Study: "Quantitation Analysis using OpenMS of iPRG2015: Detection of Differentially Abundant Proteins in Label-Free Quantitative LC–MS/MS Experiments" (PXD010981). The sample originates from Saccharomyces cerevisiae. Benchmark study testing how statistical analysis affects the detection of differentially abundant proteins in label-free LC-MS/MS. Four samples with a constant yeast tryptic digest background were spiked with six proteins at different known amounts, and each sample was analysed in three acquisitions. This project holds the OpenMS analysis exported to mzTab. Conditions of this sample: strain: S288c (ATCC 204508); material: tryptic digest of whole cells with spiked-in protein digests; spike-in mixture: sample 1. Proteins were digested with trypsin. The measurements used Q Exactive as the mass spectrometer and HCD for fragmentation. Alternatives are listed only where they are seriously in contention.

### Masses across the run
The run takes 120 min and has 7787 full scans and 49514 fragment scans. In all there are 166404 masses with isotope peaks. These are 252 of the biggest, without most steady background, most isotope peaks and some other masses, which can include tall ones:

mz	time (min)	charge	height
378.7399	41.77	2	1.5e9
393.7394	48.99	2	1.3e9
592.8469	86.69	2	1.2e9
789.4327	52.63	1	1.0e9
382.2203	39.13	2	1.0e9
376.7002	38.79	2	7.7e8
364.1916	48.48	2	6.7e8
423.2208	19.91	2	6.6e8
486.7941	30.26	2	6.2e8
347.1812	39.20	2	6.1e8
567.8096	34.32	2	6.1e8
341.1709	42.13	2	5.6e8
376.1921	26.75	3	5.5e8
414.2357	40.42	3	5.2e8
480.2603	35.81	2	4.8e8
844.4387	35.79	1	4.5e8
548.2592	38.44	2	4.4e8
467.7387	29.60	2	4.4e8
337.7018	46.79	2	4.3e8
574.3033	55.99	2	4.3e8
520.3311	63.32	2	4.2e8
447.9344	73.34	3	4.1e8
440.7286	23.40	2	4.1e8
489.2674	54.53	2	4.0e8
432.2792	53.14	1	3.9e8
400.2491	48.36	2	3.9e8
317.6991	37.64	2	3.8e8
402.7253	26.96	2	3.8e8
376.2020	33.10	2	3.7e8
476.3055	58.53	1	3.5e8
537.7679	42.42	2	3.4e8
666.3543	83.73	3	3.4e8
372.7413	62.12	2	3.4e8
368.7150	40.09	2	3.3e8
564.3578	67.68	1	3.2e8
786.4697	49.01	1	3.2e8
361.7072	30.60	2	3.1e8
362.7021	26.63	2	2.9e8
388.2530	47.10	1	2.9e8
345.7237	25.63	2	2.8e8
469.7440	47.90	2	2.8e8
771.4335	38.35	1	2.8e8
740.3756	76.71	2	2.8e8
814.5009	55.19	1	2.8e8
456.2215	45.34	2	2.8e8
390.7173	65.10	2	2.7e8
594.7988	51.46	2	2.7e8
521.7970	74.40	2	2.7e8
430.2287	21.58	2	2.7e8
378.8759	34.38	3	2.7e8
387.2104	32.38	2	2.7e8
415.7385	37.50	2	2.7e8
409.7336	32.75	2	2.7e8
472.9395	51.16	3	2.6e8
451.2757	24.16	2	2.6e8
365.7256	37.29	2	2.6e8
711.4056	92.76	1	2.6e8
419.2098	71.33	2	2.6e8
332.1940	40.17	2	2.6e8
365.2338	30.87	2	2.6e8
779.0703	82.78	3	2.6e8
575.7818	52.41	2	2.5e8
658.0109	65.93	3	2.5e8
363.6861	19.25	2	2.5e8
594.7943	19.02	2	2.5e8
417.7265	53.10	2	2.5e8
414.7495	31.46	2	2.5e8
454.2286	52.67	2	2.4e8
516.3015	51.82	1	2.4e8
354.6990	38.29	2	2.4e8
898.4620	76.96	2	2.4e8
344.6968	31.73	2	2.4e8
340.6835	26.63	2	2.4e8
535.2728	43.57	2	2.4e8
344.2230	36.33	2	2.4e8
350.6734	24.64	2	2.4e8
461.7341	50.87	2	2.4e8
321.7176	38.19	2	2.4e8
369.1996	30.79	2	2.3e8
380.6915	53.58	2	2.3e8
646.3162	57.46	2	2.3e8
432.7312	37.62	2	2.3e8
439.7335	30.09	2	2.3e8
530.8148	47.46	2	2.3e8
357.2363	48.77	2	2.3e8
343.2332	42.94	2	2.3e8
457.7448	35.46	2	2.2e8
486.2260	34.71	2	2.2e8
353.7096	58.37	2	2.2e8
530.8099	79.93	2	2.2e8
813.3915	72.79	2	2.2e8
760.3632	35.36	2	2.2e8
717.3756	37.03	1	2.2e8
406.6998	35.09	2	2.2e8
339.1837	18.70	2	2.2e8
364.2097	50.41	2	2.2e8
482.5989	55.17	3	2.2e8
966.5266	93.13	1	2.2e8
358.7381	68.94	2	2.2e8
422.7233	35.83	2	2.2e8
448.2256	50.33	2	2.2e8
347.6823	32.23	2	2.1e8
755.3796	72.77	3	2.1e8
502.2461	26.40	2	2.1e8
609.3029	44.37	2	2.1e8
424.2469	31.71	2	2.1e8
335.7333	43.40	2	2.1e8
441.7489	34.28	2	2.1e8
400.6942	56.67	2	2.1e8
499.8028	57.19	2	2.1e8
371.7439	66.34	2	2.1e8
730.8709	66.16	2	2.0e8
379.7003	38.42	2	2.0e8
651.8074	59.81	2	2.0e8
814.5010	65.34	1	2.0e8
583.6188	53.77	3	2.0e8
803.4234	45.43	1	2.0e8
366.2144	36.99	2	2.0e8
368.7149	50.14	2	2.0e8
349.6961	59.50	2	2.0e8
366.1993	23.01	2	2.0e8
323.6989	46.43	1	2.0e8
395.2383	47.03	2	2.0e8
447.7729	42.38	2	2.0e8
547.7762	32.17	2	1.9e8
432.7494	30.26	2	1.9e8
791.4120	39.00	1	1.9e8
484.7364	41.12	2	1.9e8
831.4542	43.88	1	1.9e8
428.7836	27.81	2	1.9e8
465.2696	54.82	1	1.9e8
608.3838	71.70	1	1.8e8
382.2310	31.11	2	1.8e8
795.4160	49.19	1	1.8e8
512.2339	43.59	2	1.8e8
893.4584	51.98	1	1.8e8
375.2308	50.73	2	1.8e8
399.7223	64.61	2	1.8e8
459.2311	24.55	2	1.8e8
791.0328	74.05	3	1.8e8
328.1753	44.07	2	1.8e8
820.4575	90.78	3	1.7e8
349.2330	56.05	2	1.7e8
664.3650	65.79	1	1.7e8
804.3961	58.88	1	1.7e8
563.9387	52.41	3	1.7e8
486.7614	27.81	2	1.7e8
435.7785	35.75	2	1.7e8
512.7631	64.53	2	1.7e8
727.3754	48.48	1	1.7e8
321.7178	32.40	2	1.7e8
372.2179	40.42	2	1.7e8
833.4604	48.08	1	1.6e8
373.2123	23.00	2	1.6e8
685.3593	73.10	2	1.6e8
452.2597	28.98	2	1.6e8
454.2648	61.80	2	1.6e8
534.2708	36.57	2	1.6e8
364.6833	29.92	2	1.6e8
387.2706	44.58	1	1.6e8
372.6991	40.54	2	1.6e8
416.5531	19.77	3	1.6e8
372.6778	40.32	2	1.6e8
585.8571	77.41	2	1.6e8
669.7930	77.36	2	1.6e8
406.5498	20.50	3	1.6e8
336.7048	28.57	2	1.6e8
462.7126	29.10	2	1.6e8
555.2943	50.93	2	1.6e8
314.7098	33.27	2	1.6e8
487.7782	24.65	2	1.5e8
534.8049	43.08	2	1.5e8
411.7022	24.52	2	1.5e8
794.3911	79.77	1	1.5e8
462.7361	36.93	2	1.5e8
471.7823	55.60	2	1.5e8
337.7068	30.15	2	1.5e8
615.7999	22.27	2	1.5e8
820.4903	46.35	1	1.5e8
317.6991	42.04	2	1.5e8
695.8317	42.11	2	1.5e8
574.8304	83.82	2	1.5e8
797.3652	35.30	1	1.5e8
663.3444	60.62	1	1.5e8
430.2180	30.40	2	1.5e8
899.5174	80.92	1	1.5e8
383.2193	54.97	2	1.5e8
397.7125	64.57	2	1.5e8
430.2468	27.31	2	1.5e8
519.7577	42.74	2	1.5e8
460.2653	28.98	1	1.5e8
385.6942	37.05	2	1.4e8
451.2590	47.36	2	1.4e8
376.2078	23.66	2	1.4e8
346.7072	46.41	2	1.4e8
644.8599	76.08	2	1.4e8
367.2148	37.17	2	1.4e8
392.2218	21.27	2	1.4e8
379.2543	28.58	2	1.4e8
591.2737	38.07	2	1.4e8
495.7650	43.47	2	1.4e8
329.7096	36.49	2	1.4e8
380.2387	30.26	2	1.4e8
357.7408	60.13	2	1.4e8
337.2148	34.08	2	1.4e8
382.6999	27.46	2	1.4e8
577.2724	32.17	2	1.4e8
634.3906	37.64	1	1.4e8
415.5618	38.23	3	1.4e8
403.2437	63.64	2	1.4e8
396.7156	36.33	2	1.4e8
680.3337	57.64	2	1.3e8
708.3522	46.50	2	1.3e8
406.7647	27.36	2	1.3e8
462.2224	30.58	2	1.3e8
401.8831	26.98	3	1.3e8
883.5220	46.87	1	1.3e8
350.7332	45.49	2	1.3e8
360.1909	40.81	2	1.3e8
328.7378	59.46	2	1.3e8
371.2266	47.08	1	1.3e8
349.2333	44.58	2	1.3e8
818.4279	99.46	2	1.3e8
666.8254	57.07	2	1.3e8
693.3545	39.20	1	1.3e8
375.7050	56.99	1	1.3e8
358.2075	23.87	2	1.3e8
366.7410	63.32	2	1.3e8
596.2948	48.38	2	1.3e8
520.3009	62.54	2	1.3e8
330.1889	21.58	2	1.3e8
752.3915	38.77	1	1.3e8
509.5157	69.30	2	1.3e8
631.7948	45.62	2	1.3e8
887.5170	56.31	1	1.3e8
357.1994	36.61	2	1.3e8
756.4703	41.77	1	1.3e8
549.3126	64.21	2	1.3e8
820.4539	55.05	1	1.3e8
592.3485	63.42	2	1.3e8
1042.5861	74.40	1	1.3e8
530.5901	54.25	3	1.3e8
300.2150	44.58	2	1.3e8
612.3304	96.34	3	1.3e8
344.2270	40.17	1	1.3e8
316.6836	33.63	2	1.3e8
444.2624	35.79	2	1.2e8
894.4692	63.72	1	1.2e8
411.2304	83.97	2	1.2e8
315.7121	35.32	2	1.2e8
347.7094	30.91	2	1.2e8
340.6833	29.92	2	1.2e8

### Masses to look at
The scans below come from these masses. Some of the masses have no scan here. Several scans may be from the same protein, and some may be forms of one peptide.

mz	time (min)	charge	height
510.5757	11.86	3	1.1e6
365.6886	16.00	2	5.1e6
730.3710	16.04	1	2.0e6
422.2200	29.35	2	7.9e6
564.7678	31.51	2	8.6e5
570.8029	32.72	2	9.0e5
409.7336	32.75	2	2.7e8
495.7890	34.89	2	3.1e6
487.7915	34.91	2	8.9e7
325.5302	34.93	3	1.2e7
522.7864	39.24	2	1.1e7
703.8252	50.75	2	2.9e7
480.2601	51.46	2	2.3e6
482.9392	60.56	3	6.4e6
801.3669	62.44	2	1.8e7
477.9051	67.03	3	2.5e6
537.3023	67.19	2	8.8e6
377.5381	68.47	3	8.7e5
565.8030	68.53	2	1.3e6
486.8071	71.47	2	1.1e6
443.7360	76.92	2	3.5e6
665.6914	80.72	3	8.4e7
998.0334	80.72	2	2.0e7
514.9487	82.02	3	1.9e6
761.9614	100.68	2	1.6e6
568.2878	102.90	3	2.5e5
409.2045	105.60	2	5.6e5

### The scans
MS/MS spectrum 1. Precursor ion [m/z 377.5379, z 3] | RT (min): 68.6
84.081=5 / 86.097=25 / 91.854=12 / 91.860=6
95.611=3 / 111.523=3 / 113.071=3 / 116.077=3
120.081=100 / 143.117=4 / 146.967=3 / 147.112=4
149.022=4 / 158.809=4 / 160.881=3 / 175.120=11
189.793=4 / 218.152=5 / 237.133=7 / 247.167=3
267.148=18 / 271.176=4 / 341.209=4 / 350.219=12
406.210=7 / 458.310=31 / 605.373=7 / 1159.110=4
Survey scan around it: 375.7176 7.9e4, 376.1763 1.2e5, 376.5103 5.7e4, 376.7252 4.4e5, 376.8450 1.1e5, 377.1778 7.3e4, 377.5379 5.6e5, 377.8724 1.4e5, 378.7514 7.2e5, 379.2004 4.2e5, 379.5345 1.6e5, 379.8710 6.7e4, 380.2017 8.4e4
ID: VHLIDFGMAK (almost certain)
Source protein: Casein kinase I homolog 2 (YCK2, P23292)
Peak labels: imm(F) at 120.08 | imm(L/I) at 86.10 | b3 at 350.22 | b2 at 237.13 | y4 at 406.21 | imm(K-NH3) at 84.08 | y2 at 218.15 | y1 at 147.11

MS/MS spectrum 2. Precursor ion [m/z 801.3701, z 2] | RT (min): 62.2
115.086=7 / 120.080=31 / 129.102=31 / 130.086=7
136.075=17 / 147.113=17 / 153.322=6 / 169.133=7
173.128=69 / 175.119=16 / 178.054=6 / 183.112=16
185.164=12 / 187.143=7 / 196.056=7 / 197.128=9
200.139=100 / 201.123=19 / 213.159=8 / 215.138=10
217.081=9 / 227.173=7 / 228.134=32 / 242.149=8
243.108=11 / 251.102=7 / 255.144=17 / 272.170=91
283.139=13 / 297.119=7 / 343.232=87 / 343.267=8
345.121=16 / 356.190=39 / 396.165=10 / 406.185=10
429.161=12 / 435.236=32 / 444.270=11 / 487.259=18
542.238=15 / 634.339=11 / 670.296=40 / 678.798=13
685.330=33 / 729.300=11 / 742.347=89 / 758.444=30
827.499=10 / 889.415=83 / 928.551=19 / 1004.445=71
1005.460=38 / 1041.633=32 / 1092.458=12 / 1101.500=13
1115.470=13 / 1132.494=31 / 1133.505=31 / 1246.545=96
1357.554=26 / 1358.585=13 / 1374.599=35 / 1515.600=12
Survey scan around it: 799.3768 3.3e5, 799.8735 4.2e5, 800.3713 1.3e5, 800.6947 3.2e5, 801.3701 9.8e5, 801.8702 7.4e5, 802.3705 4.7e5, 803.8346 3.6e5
ID: NLQNQDFGSYYPR (almost certain)
Source protein: Suppressor of lethality of KEX2 GAS1 double null mutant protein 1 (SKG1, P36169)
Peak labels: a2 at 200.14 | y10 at 1246.55 | y2 at 272.17 | y6 at 742.35 | y7 at 889.42 | b9 at 1004.45 | b3 at 356.19 | y11 at 1374.60 | y5 at 685.33 | y3 at 435.24 | b2 at 228.13 | y9 isotope at 1133.51 | y9 at 1132.49 | imm(F) at 120.08 | imm(Y) at 136.08 | y2-NH3 at 255.14 | y1 at 175.12 | y11-H2O++ at 678.80 | y9-NH3 at 1115.47 | int. QN at 243.11 | int. LQ at 242.15 | int. SY at 251.10

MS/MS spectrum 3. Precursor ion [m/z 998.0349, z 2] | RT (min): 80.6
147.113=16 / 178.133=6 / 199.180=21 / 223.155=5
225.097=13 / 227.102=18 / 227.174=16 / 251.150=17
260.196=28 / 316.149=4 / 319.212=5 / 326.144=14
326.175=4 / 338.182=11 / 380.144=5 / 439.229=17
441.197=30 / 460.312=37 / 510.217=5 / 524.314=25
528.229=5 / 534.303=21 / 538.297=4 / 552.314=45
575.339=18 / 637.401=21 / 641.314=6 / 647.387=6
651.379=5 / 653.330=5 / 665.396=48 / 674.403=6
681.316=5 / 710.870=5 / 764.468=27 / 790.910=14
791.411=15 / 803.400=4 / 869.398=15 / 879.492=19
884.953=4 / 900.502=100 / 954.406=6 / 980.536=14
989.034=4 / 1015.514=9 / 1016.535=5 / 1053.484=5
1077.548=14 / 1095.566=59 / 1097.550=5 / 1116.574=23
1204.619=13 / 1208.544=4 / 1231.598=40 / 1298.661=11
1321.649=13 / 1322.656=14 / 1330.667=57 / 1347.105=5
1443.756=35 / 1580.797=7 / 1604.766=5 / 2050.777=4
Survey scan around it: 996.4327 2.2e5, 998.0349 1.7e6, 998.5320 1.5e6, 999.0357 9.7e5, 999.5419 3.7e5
ID: LITSHLVDTDPEVDSIIK (almost certain)
Source protein: Serine hydroxymethyltransferase, cytosolic (SHM2, P37291)
Peak labels: y8 at 900.50 | b10 at 1095.57 | y12 at 1330.67 | b6 at 665.40 | b5 at 552.31 | y11 at 1231.60 | y4 at 460.31 | y13 at 1443.76 | int. DPEV at 441.20 | y2 at 260.20 | b7 at 764.47 | a5 at 524.31 | y10 at 1116.57 | b5-H2O at 534.30 | a6 at 637.40 | a2 at 199.18 | b8 at 879.49 | y5 at 575.34 | int. PE at 227.10 | int. ITSH at 439.23 | int. HL at 251.15 | b2 at 227.17 | y1 at 147.11 | y14++ isotope at 791.41 | b10-H2O at 1077.55 | b12 isotope at 1322.66 | y14++ at 790.91 | int. TSH at 326.14 | b9 at 980.54 | b12 at 1321.65 | int. SH at 225.10 | int. SHL at 338.18 | y9 at 1015.51 | y14 at 1580.80 | y6 at 674.40 | int. PEVDSI at 641.31 | b6-H2O at 647.39 | b13++ at 710.87 | b15-H2O at 1604.77 | int. PEVDS at 528.23 | int. HL-CO at 223.16 | int. VDT at 316.15 | prec-H2O++ at 989.03 | y16++ at 884.95

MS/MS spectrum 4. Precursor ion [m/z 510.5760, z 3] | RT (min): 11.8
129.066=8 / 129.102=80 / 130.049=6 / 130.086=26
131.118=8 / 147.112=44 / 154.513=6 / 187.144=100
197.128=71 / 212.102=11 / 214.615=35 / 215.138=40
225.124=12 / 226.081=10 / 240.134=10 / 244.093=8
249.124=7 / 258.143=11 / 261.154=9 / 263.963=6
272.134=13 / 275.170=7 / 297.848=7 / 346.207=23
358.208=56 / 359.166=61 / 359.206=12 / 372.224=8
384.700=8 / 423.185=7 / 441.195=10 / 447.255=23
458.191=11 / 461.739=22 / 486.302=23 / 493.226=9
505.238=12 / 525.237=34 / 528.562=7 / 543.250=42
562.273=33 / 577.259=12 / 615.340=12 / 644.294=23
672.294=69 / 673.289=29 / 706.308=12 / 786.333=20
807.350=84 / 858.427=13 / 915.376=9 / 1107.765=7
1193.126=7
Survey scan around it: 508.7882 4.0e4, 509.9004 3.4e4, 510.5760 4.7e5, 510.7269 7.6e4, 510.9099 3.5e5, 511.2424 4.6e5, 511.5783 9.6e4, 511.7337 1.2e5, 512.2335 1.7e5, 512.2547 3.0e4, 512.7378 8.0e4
ID: RDSPSENEEKPNK (almost certain)
Source protein: THO complex subunit 2 (THO2, P53552)
Peak labels: y1-H2O at 129.10 | b6 at 672.29 | b3 at 359.17 | y3 at 358.21 | y1 at 147.11 | b5 at 543.25 | b5-H2O at 525.24 | y1-NH3 at 130.09 | a6 at 644.29 | y4 at 486.30 | b7 at 786.33 | b2 at 272.13 | y7 at 858.43 | y5 at 615.34 | b8++ at 458.19 | b8 at 915.38 | y2 at 261.15

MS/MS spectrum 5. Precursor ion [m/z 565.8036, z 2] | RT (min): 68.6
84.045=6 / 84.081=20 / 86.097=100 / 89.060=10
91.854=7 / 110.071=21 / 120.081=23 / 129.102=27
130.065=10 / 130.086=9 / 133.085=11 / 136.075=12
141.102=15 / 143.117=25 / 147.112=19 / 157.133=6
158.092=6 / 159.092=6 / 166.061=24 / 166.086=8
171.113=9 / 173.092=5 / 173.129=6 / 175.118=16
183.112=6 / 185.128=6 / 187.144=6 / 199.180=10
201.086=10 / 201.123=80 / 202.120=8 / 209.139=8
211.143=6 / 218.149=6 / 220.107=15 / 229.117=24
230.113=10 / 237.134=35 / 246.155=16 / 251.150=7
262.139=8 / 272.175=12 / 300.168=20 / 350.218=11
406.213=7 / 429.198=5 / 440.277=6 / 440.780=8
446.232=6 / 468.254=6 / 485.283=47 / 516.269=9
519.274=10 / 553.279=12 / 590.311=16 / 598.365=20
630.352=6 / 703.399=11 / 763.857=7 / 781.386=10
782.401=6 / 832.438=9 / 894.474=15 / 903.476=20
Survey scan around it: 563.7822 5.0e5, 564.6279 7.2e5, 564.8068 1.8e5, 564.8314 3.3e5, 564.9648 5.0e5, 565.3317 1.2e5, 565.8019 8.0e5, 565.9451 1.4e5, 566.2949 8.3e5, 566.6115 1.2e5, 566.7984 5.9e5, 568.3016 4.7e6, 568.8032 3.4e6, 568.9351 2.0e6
Same neutral mass as scan 1, at another charge and at about the same time. The peaks in common include that scan's b2, b3, y1, y2 and y4.
ID: VHLIDFGMAK (almost certain)
Source protein: Casein kinase I homolog 2 (YCK2, P23292)
Peak labels: imm(L/I) at 86.10 | y2-NH3 at 201.12 | b2 at 237.13 | y1-H2O at 129.10 | imm(F) at 120.08 | imm(H) at 110.07 | imm(K-NH3) at 84.08 | y1 at 147.11 | y8 at 894.47 | y5 at 553.28 | b3 at 350.22 | y7 at 781.39 | y9++ at 516.27 | y1-NH3 at 130.09 | a2 at 209.14 | y4 at 406.21 | y2 at 218.15

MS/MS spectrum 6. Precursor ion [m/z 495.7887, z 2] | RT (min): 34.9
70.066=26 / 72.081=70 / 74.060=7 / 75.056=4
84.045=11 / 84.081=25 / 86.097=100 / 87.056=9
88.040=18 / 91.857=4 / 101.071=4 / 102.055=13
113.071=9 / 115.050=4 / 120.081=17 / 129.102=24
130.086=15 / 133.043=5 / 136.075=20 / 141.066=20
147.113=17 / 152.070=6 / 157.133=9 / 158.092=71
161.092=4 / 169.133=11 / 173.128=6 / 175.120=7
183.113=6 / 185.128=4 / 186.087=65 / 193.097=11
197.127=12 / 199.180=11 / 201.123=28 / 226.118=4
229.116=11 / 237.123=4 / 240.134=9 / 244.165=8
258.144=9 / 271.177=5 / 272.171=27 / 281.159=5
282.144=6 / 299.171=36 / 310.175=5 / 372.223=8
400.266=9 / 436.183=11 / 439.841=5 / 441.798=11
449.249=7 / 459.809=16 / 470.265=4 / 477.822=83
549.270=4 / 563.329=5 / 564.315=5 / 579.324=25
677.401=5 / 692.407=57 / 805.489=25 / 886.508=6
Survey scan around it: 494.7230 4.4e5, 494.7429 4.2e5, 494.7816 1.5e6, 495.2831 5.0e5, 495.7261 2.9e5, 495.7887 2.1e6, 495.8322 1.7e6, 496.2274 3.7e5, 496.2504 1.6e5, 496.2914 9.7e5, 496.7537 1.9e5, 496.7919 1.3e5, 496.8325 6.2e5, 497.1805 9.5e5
ID: no confident match

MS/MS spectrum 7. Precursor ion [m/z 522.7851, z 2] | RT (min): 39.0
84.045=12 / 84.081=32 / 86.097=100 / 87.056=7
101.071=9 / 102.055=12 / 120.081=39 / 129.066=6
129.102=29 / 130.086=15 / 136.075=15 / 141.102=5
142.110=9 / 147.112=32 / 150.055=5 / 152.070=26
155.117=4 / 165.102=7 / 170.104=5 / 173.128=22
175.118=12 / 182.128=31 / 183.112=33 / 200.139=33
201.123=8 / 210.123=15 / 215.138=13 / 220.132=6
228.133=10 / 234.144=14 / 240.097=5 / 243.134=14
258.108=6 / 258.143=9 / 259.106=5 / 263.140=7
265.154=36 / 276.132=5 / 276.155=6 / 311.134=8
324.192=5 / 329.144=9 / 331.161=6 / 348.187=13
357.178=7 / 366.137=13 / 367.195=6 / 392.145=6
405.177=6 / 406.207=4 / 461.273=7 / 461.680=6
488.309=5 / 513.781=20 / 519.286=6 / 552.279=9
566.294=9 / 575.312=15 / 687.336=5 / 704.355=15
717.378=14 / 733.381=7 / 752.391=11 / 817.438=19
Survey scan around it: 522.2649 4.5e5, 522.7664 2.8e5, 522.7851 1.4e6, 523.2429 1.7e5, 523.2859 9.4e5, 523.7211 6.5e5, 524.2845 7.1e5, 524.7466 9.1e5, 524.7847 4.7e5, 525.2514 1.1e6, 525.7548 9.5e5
ID: QVLENLNSK (almost certain)
Source protein: Homoisocitrate dehydrogenase, mitochondrial (LYS12, P40495)
Peak labels: imm(L/I) at 86.10 | a2 at 200.14 | imm(K-NH3) at 84.08 | y1 at 147.11 | y1-H2O at 129.10 | prec-H2O++ at 513.78 | y7 at 817.44 | y1-NH3 at 130.09 | y6 at 704.36 | y5 at 575.31 | b2-H2O at 210.12 | y2 at 234.14 | y3 at 348.19 | imm(E) at 102.06 | imm(E-H2O) at 84.05 | b2 at 228.13 | b5-H2O at 566.29 | a1 at 101.07 | int. LEN at 357.18 | imm(N) at 87.06 | y4 at 461.27 | y3-NH3 at 331.16 | b3-NH3 at 324.19

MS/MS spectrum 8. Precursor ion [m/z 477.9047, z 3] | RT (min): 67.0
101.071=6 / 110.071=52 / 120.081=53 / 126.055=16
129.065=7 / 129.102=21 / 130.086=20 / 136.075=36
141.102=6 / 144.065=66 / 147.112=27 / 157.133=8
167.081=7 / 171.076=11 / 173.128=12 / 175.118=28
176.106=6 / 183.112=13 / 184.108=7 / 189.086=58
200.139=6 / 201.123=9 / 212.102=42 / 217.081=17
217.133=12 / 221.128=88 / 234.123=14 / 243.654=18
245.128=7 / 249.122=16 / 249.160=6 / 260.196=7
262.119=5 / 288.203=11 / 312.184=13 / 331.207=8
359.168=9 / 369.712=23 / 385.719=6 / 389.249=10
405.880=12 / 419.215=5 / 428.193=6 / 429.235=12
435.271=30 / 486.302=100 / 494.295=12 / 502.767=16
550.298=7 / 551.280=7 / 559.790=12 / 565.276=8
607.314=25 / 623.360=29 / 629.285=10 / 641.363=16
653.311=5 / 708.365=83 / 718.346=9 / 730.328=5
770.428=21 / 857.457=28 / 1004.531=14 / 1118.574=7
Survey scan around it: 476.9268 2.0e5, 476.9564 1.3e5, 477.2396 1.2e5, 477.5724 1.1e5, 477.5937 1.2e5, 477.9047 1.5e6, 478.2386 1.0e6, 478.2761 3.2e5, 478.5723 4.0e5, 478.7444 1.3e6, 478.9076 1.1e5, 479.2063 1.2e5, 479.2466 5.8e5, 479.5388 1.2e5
ID: DTPNFSFHPTIR (almost certain)
Source protein: Serine/threonine-protein kinase TDA1 (TDA1, Q03533)
Peak labels: y4 at 486.30 | a2 at 189.09 | imm(F) at 120.08 | imm(H) at 110.07 | int. PN at 212.10 | y5 at 623.36 | y1 at 175.12 | y7 at 857.46 | y6 at 770.43 | y4++ at 243.65 | b2 at 217.08 | y8++ at 502.77 | int. NF-CO at 234.12 | y8 at 1004.53 | y5++ at 312.18 | y7++ at 429.24 | y10+++ at 405.88 | y9++ at 559.79 | y2 at 288.20 | y3 at 389.25 | int. PNF at 359.17 | y9-NH3++ at 551.28 | int. PN-CO at 184.11 | y9 at 1118.57 | y6++ at 385.72 | int. PNFSFH at 730.33 | int. NF at 262.12

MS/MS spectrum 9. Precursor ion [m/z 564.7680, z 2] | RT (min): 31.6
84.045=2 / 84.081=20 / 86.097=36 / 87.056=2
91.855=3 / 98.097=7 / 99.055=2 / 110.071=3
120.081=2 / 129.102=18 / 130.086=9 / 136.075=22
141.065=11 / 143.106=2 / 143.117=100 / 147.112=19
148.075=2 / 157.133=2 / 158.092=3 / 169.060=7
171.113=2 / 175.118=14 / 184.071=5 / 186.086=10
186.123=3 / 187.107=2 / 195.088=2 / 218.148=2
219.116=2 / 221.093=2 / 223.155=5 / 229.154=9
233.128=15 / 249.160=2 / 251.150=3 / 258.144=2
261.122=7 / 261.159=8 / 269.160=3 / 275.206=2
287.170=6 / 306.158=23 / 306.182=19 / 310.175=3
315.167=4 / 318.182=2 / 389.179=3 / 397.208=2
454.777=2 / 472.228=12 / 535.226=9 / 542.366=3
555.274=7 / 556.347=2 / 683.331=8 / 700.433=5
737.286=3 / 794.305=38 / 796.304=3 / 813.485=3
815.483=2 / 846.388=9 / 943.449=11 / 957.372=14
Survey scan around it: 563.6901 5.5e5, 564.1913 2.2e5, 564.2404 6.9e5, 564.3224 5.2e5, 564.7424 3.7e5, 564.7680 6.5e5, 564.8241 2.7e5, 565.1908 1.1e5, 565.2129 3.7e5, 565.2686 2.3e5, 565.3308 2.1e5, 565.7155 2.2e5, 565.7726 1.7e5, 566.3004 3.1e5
ID: ANPYQASSYK (almost certain)
Source protein: THO complex subunit 2 (THO2, P53552)
Peak labels: imm(Y) at 136.08 | imm(K-NH3) at 84.08 | y1 at 147.11 | y1-H2O at 129.10 | y8++ at 472.23 | y8 at 943.45 | b2 at 186.09 | y7 at 846.39 | y1-NH3 at 130.09 | y6 at 683.33 | b2-NH3 at 169.06 | y5 at 555.27 | int. PYQ at 389.18 | y2 at 310.18 | a2 at 158.09 | imm(N) at 87.06 | y3 at 397.21 | imm(Q-NH3) at 84.05

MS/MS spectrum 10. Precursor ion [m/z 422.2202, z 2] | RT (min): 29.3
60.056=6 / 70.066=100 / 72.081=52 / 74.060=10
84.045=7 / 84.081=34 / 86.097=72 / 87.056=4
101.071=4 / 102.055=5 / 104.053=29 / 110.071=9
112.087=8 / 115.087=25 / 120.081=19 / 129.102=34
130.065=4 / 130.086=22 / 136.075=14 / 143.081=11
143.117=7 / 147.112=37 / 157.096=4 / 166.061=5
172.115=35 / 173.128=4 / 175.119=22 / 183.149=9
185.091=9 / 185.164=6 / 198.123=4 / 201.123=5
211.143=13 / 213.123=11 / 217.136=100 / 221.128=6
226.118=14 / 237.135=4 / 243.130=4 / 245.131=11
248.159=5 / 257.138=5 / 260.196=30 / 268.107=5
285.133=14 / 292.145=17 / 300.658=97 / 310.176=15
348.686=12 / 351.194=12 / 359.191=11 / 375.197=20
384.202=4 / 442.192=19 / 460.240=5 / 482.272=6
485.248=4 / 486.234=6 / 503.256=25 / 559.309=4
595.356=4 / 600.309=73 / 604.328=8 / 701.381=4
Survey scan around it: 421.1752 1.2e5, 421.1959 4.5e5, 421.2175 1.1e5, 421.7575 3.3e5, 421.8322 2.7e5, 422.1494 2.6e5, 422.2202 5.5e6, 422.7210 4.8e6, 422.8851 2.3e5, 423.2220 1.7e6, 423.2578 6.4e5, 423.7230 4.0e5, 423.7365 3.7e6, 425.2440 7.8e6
ID: FHVTPDK (more likely than not)
Source protein: Serine hydroxymethyltransferase, cytosolic (SHM2, P37291), if the peptide is right
Peak labels: imm(P) at 70.07 | imm(V) at 72.08 | y1 at 147.11 | y1-H2O at 129.10 | imm(K-NH3) at 84.08 | y1-NH3 at 130.09 | imm(F) at 120.08 | b2 at 285.13 | y6++ at 348.69 | y3 at 359.19 | imm(T) at 74.06 | imm(H) at 110.07 | a2 at 257.14 | y4 at 460.24 | b3 at 384.20 | y5 at 559.31 | b4++ at 243.13 | b4 at 485.25

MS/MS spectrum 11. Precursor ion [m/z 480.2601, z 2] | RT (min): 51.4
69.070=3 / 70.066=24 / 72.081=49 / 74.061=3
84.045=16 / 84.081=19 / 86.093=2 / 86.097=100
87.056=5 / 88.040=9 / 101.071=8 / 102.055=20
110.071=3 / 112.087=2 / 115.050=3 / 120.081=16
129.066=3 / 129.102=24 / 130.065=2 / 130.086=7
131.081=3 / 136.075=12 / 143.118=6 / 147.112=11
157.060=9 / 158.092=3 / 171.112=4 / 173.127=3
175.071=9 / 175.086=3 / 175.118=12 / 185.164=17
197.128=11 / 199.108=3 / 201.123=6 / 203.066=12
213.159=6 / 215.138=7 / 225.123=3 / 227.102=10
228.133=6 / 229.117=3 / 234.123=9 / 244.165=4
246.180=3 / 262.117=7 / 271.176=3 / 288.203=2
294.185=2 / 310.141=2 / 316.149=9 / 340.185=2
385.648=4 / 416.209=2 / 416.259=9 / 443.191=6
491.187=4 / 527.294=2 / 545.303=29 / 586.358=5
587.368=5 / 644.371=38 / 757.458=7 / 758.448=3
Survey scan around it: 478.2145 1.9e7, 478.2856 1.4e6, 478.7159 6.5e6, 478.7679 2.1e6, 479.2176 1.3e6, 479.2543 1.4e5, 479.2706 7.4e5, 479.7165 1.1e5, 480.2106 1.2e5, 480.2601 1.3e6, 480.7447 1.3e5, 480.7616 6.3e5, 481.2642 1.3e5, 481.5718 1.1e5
ID: SDIVEQLR (almost certain)
Source protein: Exocyst complex component SEC10 (SEC10, Q06245)
Peak labels: imm(L/I) at 86.10 | imm(V) at 72.08 | y5 at 644.37 | y4 at 545.30 | imm(E) at 102.06 | int. IV-CO at 185.16 | imm(E-H2O) at 84.05 | b2 at 203.07 | y1 at 175.12 | a2 at 175.07 | imm(D) at 88.04 | b3 at 316.15 | y3 at 416.26 | imm(Q) at 101.07 | y6 at 757.46 | int. IV at 213.16 | int. DI-CO at 201.12 | int. DI at 229.12 | y2-NH3 at 271.18 | y1-NH3 at 158.09 | y4-H2O at 527.29 | imm(R-NH3) at 112.09 | y2 at 288.20

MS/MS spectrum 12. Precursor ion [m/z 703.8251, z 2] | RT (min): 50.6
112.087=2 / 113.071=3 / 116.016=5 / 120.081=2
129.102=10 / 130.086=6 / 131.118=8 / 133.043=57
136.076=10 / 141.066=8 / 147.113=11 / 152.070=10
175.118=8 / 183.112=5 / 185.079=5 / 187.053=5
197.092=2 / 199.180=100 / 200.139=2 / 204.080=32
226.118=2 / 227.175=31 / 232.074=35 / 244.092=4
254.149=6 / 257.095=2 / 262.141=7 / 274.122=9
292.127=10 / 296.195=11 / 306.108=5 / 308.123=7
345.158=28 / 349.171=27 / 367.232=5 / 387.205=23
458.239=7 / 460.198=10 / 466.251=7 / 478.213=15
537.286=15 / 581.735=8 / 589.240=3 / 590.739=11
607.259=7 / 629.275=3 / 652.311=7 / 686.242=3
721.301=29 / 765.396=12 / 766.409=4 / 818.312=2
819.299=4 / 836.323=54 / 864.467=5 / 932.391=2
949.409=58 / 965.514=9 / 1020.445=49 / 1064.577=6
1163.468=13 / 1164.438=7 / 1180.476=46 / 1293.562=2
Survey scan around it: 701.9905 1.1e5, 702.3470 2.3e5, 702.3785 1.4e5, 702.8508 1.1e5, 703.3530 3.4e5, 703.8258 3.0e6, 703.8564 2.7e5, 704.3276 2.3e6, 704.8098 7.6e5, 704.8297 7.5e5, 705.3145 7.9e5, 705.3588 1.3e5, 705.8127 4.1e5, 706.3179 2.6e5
ID: LLC[Carbamidomethyl]ALDNEESDK (almost certain)
Source protein: Protein APA1 (APA1, P16550)
Peak labels: a2 at 199.18 | y8 at 949.41 | imm(C(cam)) at 133.04 | y7 at 836.32 | y9 at 1020.45 | y10 at 1180.48 | int. C[Carbamidomethyl]A at 232.07 | int. C[Carbamidomethyl]A-CO at 204.08 | b2 at 227.18 | y6 at 721.30 | int. LC[Carbamidomethyl]A at 345.16 | y3 at 349.17 | b3 at 387.21 | y4 at 478.21 | y1 at 147.11 | y10++ at 590.74 | y4-H2O at 460.20 | y1-H2O at 129.10 | int. LC[Carbamidomethyl] at 274.12 | y10-H2O++ at 581.74 | y2 at 262.14 | b4 at 458.24 | y5 at 607.26 | y1-NH3 at 130.09 | y7-NH3 at 819.30 | int. NE at 244.09 | y5-H2O at 589.24 | y7-H2O at 818.31 | y11 at 1293.56 | y8-NH3 at 932.39

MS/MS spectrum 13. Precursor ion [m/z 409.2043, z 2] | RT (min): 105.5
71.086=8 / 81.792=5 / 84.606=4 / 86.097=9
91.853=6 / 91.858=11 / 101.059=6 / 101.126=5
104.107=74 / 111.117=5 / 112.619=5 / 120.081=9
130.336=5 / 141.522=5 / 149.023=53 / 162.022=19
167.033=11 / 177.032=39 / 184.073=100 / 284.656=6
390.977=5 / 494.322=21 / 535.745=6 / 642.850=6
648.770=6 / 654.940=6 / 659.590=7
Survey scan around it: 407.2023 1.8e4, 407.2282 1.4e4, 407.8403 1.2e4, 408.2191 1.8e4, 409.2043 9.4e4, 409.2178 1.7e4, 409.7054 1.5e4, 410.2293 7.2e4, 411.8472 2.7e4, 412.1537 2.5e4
ID: no confident match

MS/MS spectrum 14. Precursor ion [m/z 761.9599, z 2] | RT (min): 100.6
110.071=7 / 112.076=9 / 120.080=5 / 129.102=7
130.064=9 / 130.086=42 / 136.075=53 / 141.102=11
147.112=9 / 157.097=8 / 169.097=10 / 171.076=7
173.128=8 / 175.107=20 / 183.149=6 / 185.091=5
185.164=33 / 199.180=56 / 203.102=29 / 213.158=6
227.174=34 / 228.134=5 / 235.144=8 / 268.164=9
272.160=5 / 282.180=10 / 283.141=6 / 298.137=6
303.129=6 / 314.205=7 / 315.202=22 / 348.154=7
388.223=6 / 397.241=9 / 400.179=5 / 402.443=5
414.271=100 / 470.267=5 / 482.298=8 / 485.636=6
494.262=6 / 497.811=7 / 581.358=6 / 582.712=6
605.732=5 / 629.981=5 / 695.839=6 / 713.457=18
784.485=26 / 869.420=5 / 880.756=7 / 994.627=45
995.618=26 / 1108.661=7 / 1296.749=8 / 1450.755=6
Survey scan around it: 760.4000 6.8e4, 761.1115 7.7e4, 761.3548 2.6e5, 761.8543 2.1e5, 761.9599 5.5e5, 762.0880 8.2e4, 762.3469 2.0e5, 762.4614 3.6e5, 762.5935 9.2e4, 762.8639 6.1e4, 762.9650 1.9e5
ID: LISTNPLASLVPAVK (almost certain)
Source protein: THO complex subunit 2 (THO2, P53552)
Peak labels: y4 at 414.27 | a2 at 199.18 | y10 at 994.63 | y1-NH3 at 130.09 | b2 at 227.17 | int. LV-CO at 185.16 | y8 at 784.49 | y7 at 713.46 | int. PA-CO at 141.10 | int. PLA at 282.18 | int. PA at 169.10 | y1 at 147.11 | b4-H2O at 397.24 | int. VPA at 268.16 | y13 at 1296.75 | int. PLASL at 482.30 | y11 at 1108.66 | b3 at 314.21 | y1-H2O at 129.10 | y10++ at 497.81 | int. LV at 213.16 | int. PLASLV at 581.36 | int. STN at 303.13 | int. LAS at 272.16 | int. STNP at 400.18

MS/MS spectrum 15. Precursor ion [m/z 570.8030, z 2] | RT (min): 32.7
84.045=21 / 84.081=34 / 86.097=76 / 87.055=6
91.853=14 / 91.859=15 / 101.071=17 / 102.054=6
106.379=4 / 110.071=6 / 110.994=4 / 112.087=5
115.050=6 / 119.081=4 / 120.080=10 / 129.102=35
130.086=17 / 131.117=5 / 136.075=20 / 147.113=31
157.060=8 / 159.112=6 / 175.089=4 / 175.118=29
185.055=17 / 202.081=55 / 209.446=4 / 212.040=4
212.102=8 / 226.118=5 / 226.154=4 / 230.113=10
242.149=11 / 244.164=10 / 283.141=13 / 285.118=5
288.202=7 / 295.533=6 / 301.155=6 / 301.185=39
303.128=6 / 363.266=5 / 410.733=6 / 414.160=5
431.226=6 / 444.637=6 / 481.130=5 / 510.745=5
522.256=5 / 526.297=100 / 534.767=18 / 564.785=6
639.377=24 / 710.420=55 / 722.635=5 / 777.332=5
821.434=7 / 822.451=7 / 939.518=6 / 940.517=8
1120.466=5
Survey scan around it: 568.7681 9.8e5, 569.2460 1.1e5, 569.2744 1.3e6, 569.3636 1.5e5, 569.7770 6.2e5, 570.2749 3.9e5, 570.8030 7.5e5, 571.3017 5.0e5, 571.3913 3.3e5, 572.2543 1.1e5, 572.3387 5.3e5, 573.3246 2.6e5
ID: SNTQALPQGPK (almost certain)
Source protein: THO complex subunit 2 (THO2, P53552)
Peak labels: y5 at 526.30 | imm(L/I) at 86.10 | y7 at 710.42 | b2 at 202.08 | y3 at 301.19 | y1-H2O at 129.10 | imm(K-NH3) at 84.08 | y1 at 147.11 | y6 at 639.38 | imm(Q-NH3) at 84.05 | imm(Q) at 101.07 | b2-NH3 at 185.06 | y1-NH3 at 130.09 | int. PQG at 283.14 | y2 at 244.16 | int. TQ at 230.11 | int. TQ-H2O at 212.10 | y8-NH3 at 821.43 | y9 at 939.52 | imm(N) at 87.06 | b3 at 303.13 | b4-NH3 at 414.16 | b3-H2O at 285.12 | int. PQ at 226.12 | y2-H2O at 226.15

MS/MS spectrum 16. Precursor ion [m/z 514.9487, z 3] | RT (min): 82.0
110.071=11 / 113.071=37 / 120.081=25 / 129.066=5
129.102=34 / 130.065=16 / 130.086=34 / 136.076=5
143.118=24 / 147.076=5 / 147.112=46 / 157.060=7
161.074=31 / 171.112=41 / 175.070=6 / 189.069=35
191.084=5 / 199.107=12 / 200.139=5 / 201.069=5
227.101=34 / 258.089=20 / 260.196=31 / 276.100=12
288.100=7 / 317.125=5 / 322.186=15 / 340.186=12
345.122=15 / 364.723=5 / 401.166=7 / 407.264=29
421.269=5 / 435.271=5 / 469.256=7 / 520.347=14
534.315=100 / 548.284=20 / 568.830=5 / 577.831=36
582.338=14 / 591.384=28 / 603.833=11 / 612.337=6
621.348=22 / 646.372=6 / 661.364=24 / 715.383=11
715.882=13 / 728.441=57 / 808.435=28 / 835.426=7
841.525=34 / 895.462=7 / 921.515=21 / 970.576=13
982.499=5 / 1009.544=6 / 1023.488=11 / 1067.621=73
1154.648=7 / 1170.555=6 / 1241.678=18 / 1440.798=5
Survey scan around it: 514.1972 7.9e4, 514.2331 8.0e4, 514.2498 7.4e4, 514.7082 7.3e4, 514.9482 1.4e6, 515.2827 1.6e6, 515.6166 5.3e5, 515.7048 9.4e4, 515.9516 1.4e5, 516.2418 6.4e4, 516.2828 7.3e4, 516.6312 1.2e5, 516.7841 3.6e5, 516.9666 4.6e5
ID: IGMSSPELHAIFLK (almost certain)
Source protein: Uncharacterized ABC transporter ATP-binding protein YDR061W (YDR061W, Q12298)
Peak labels: y9++ at 534.32 | y9 at 1067.62 | y6 at 728.44 | y1 at 147.11 | b2 at 171.11 | y10++ at 577.83 | int. GM at 189.07 | int. PE at 227.10 | y1-H2O at 129.10 | y7 at 841.53 | y1-NH3 at 130.09 | int. GM-CO at 161.07 | y2 at 260.20 | y3 at 407.26 | y5 at 591.38 | imm(F) at 120.08 | int. PELHAI at 661.36 | a2 at 143.12 | y11++ at 621.35 | int. GMS-H2O at 258.09 | int. PELHA at 548.28 | y11 at 1241.68 | int. LHA at 322.19 | y4 at 520.35 | y13++ isotope at 715.88 | y8 at 970.58 | int. PEL at 340.19 | int. GMS at 276.10 | int. PE-CO at 199.11 | imm(H) at 110.07 | y13++ at 715.38 | b10 at 1023.49 | y10 at 1154.65 | int. HAIF at 469.26 | int. SS-H2O at 157.06 | int. SSPE at 401.17 | int. SS at 175.07 | y11-H2O++ at 612.34 | y6++ at 364.72 | y10-H2O++ at 568.83 | int. LHAI at 435.27 | int. SS-CO at 147.08 | y7++ at 421.27

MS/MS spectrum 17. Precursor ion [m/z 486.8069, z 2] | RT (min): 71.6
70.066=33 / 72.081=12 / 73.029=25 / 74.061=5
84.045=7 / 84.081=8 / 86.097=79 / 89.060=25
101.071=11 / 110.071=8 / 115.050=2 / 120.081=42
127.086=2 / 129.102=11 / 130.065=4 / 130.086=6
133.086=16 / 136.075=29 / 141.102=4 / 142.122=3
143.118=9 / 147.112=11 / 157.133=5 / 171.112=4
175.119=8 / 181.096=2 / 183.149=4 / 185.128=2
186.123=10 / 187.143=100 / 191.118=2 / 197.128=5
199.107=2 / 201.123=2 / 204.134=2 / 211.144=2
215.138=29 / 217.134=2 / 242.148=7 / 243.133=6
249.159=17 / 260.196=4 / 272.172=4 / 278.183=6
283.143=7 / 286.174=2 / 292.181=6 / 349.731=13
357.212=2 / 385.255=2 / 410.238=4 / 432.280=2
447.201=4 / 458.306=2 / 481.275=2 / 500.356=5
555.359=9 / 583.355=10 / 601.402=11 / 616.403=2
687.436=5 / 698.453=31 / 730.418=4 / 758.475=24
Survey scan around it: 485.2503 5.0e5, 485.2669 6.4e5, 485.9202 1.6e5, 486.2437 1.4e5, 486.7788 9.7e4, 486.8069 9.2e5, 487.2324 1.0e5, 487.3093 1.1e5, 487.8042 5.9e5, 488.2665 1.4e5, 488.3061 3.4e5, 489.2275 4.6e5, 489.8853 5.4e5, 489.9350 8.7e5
ID: TIAALATALK (almost certain)
Source protein: Serine hydroxymethyltransferase, cytosolic (SHM2, P37291)
Peak labels: a2 at 187.14 | imm(L/I) at 86.10 | b2 at 215.14 | y8 at 758.48 | y1 at 147.11 | y1-H2O at 129.10 | imm(K-NH3) at 84.08 | y1-NH3 at 130.09 | a1 at 74.06 | y7 at 687.44 | b2-H2O at 197.13 | y2 at 260.20 | y4 at 432.28 | b4 at 357.21 | y6 at 616.40 | b3 at 286.17

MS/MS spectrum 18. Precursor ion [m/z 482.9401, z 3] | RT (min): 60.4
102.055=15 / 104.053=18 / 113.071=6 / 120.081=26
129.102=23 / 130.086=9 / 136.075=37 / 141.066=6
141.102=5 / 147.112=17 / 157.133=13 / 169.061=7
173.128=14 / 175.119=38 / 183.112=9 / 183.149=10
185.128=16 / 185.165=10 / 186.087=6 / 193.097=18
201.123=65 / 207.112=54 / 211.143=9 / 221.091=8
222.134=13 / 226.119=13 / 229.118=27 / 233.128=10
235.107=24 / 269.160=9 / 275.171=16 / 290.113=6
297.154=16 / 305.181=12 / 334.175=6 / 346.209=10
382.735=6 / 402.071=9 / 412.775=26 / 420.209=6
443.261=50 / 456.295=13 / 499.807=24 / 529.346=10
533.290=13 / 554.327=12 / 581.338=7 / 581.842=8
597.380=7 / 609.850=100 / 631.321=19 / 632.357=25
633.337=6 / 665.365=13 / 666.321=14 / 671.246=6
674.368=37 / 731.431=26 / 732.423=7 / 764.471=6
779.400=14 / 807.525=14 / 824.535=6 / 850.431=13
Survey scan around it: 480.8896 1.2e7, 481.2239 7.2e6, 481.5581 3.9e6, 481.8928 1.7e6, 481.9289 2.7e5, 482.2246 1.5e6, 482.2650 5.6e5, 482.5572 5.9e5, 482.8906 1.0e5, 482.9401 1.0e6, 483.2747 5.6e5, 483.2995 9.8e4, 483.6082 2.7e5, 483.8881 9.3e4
ID: VEGYSSPIVALRR (almost certain)
Source protein: Homoisocitrate dehydrogenase, mitochondrial (LYS12, P40495)
Peak labels: y11++ at 609.85 | a2 at 201.12 | y1 at 175.12 | y12++ at 674.37 | imm(Y) at 136.08 | b2 at 229.12 | y7++ at 412.78 | y9++ at 499.81 | imm(E) at 102.06 | y7-NH3 at 807.53 | y12-H2O++ at 665.37 | y8++ at 456.30 | y10++ isotope at 581.84 | y5-NH3 at 597.38 | y10++ at 581.34

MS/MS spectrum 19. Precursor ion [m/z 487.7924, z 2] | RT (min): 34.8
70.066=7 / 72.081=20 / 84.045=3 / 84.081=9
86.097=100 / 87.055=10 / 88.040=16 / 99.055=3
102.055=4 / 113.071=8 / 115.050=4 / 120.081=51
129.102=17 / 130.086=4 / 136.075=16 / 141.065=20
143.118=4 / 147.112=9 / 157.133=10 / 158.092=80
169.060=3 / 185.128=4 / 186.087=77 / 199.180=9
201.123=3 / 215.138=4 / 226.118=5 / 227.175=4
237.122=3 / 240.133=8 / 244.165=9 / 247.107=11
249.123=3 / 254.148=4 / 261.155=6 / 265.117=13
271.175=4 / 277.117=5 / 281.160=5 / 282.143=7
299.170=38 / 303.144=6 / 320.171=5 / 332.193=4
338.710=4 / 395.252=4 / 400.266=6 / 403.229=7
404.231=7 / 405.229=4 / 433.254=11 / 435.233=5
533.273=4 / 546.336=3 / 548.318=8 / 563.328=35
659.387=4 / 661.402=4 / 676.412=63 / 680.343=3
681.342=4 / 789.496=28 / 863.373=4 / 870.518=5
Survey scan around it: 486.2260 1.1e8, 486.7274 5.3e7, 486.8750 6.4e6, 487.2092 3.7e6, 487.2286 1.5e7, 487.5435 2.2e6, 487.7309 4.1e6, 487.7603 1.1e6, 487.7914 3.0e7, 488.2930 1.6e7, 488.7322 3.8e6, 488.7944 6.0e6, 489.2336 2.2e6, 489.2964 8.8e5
ID: NAILYRPK (almost certain)
Source protein: Serine hydroxymethyltransferase, cytosolic (SHM2, P37291)
Peak labels: imm(L/I) at 86.10 | a2 at 158.09 | b2 at 186.09 | y5 at 676.41 | b3 at 299.17 | y4 at 563.33 | y6 at 789.50 | y1-H2O at 129.10 | imm(Y) at 136.08 | int. LYR at 433.25 | int. AI-CO at 157.13 | a1 at 87.06 | y1 at 147.11 | imm(K-NH3) at 84.08 | int. IL-CO at 199.18 | y2 at 244.17 | imm(P) at 70.07 | b3-NH3 at 282.14 | y3 at 400.27 | int. YR at 320.17 | b3-H2O at 281.16 | a3 at 271.18 | int. AI at 185.13 | y5++ at 338.71 | y1-NH3 at 130.09 | y6++ at 395.25 | int. IL at 227.18 | y5-NH3 at 659.39 | b2-NH3 at 169.06 | int. ILYR at 546.34

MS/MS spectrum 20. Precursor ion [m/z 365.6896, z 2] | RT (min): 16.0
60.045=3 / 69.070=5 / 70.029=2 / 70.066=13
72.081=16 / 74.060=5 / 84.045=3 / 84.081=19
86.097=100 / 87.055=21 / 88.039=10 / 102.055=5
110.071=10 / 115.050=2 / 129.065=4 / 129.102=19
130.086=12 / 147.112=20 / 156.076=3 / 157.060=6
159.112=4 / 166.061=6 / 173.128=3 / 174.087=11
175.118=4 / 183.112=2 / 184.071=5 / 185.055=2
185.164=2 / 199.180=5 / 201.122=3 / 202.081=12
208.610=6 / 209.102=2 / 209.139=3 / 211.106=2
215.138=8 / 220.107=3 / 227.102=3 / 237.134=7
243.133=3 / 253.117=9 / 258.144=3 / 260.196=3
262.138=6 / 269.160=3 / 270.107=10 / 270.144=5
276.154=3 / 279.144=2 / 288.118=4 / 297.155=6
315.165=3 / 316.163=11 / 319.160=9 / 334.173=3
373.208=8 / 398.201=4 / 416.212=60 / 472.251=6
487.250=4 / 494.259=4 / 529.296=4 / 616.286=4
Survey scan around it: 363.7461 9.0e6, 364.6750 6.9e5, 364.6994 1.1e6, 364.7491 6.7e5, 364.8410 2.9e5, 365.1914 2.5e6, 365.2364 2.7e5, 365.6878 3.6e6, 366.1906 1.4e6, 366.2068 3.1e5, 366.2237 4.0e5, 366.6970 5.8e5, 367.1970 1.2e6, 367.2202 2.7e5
ID: NSIPGDK (almost certain)
Source protein: Serine hydroxymethyltransferase, cytosolic (SHM2, P37291)
Peak labels: imm(L/I) at 86.10 | y4 at 416.21 | a1 at 87.06 | y1 at 147.11 | y1-H2O at 129.10 | imm(K-NH3) at 84.08 | imm(P) at 70.07 | y1-NH3 at 130.09 | b2 at 202.08 | a2 at 174.09 | imm(D) at 88.04 | int. PGD at 270.11 | y3 at 319.16 | y2 at 262.14 | y4++ at 208.61 | b3-H2O at 297.16 | b2-H2O at 184.07 | y5 at 529.30 | y4-H2O at 398.20 | int. SI-CO at 173.13 | imm(S) at 60.05 | b3 at 315.17 | int. SI at 201.12 | b2-NH3 at 185.06 | int. SI-H2O at 183.11

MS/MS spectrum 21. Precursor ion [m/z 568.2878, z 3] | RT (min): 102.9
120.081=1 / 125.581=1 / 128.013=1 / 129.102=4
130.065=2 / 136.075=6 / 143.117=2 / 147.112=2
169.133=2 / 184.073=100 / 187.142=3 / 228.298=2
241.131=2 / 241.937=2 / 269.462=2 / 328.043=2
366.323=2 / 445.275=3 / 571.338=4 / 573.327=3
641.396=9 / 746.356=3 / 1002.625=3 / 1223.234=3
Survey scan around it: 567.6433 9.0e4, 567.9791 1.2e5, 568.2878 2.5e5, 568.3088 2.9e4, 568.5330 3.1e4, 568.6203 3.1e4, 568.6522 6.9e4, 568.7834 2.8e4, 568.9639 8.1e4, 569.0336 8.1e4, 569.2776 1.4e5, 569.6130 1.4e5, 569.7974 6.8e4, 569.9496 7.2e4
ID: unidentified

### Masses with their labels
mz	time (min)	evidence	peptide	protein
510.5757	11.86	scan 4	RDSPSENEEKPNK	THO2
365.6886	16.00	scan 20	NSIPGDK	SHM2
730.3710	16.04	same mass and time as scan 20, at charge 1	NSIPGDK	SHM2
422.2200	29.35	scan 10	FHVTPDK (uncertain)	SHM2, if the peptide is right
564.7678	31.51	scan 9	ANPYQASSYK	THO2
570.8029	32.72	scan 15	SNTQALPQGPK	THO2
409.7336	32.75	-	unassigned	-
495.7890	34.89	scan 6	unassigned	-
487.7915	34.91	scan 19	NAILYRPK	SHM2
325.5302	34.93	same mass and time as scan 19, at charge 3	NAILYRPK	SHM2
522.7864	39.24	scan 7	QVLENLNSK	LYS12
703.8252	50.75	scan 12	LLC[Carbamidomethyl]ALDNEESDK	APA1
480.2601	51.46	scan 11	SDIVEQLR	SEC10
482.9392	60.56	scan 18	VEGYSSPIVALRR	LYS12
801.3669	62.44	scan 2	NLQNQDFGSYYPR	SKG1
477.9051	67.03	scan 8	DTPNFSFHPTIR	TDA1
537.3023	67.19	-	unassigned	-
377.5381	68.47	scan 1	VHLIDFGMAK	YCK2
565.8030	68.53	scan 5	VHLIDFGMAK	YCK2
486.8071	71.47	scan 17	TIAALATALK	SHM2
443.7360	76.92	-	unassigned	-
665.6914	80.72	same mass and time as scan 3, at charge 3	LITSHLVDTDPEVDSIIK	SHM2
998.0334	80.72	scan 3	LITSHLVDTDPEVDSIIK	SHM2
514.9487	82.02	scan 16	IGMSSPELHAIFLK	YDR061W
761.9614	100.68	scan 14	LISTNPLASLVPAVK	THO2
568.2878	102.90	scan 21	unassigned	-
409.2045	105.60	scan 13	unassigned	-

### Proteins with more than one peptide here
- Scans 3, 17, 19 and 20: 4 peptides of Serine hydroxymethyltransferase, cytosolic (SHM2, P37291). These scans cover residues 12-29, 180-187, 299-308 and 378-384 of its 469 residues. Scan 10 may belong here too.
- Scans 4, 9, 14 and 15: 4 peptides of THO complex subunit 2 (THO2, P53552). These scans cover residues 661-675, 1514-1536 and 1577-1587 of its 1597 residues.
- Scans 7 and 18: 2 peptides of Homoisocitrate dehydrogenase, mitochondrial (LYS12, P40495). These scans cover residues 44-52 and 103-115 of its 371 residues.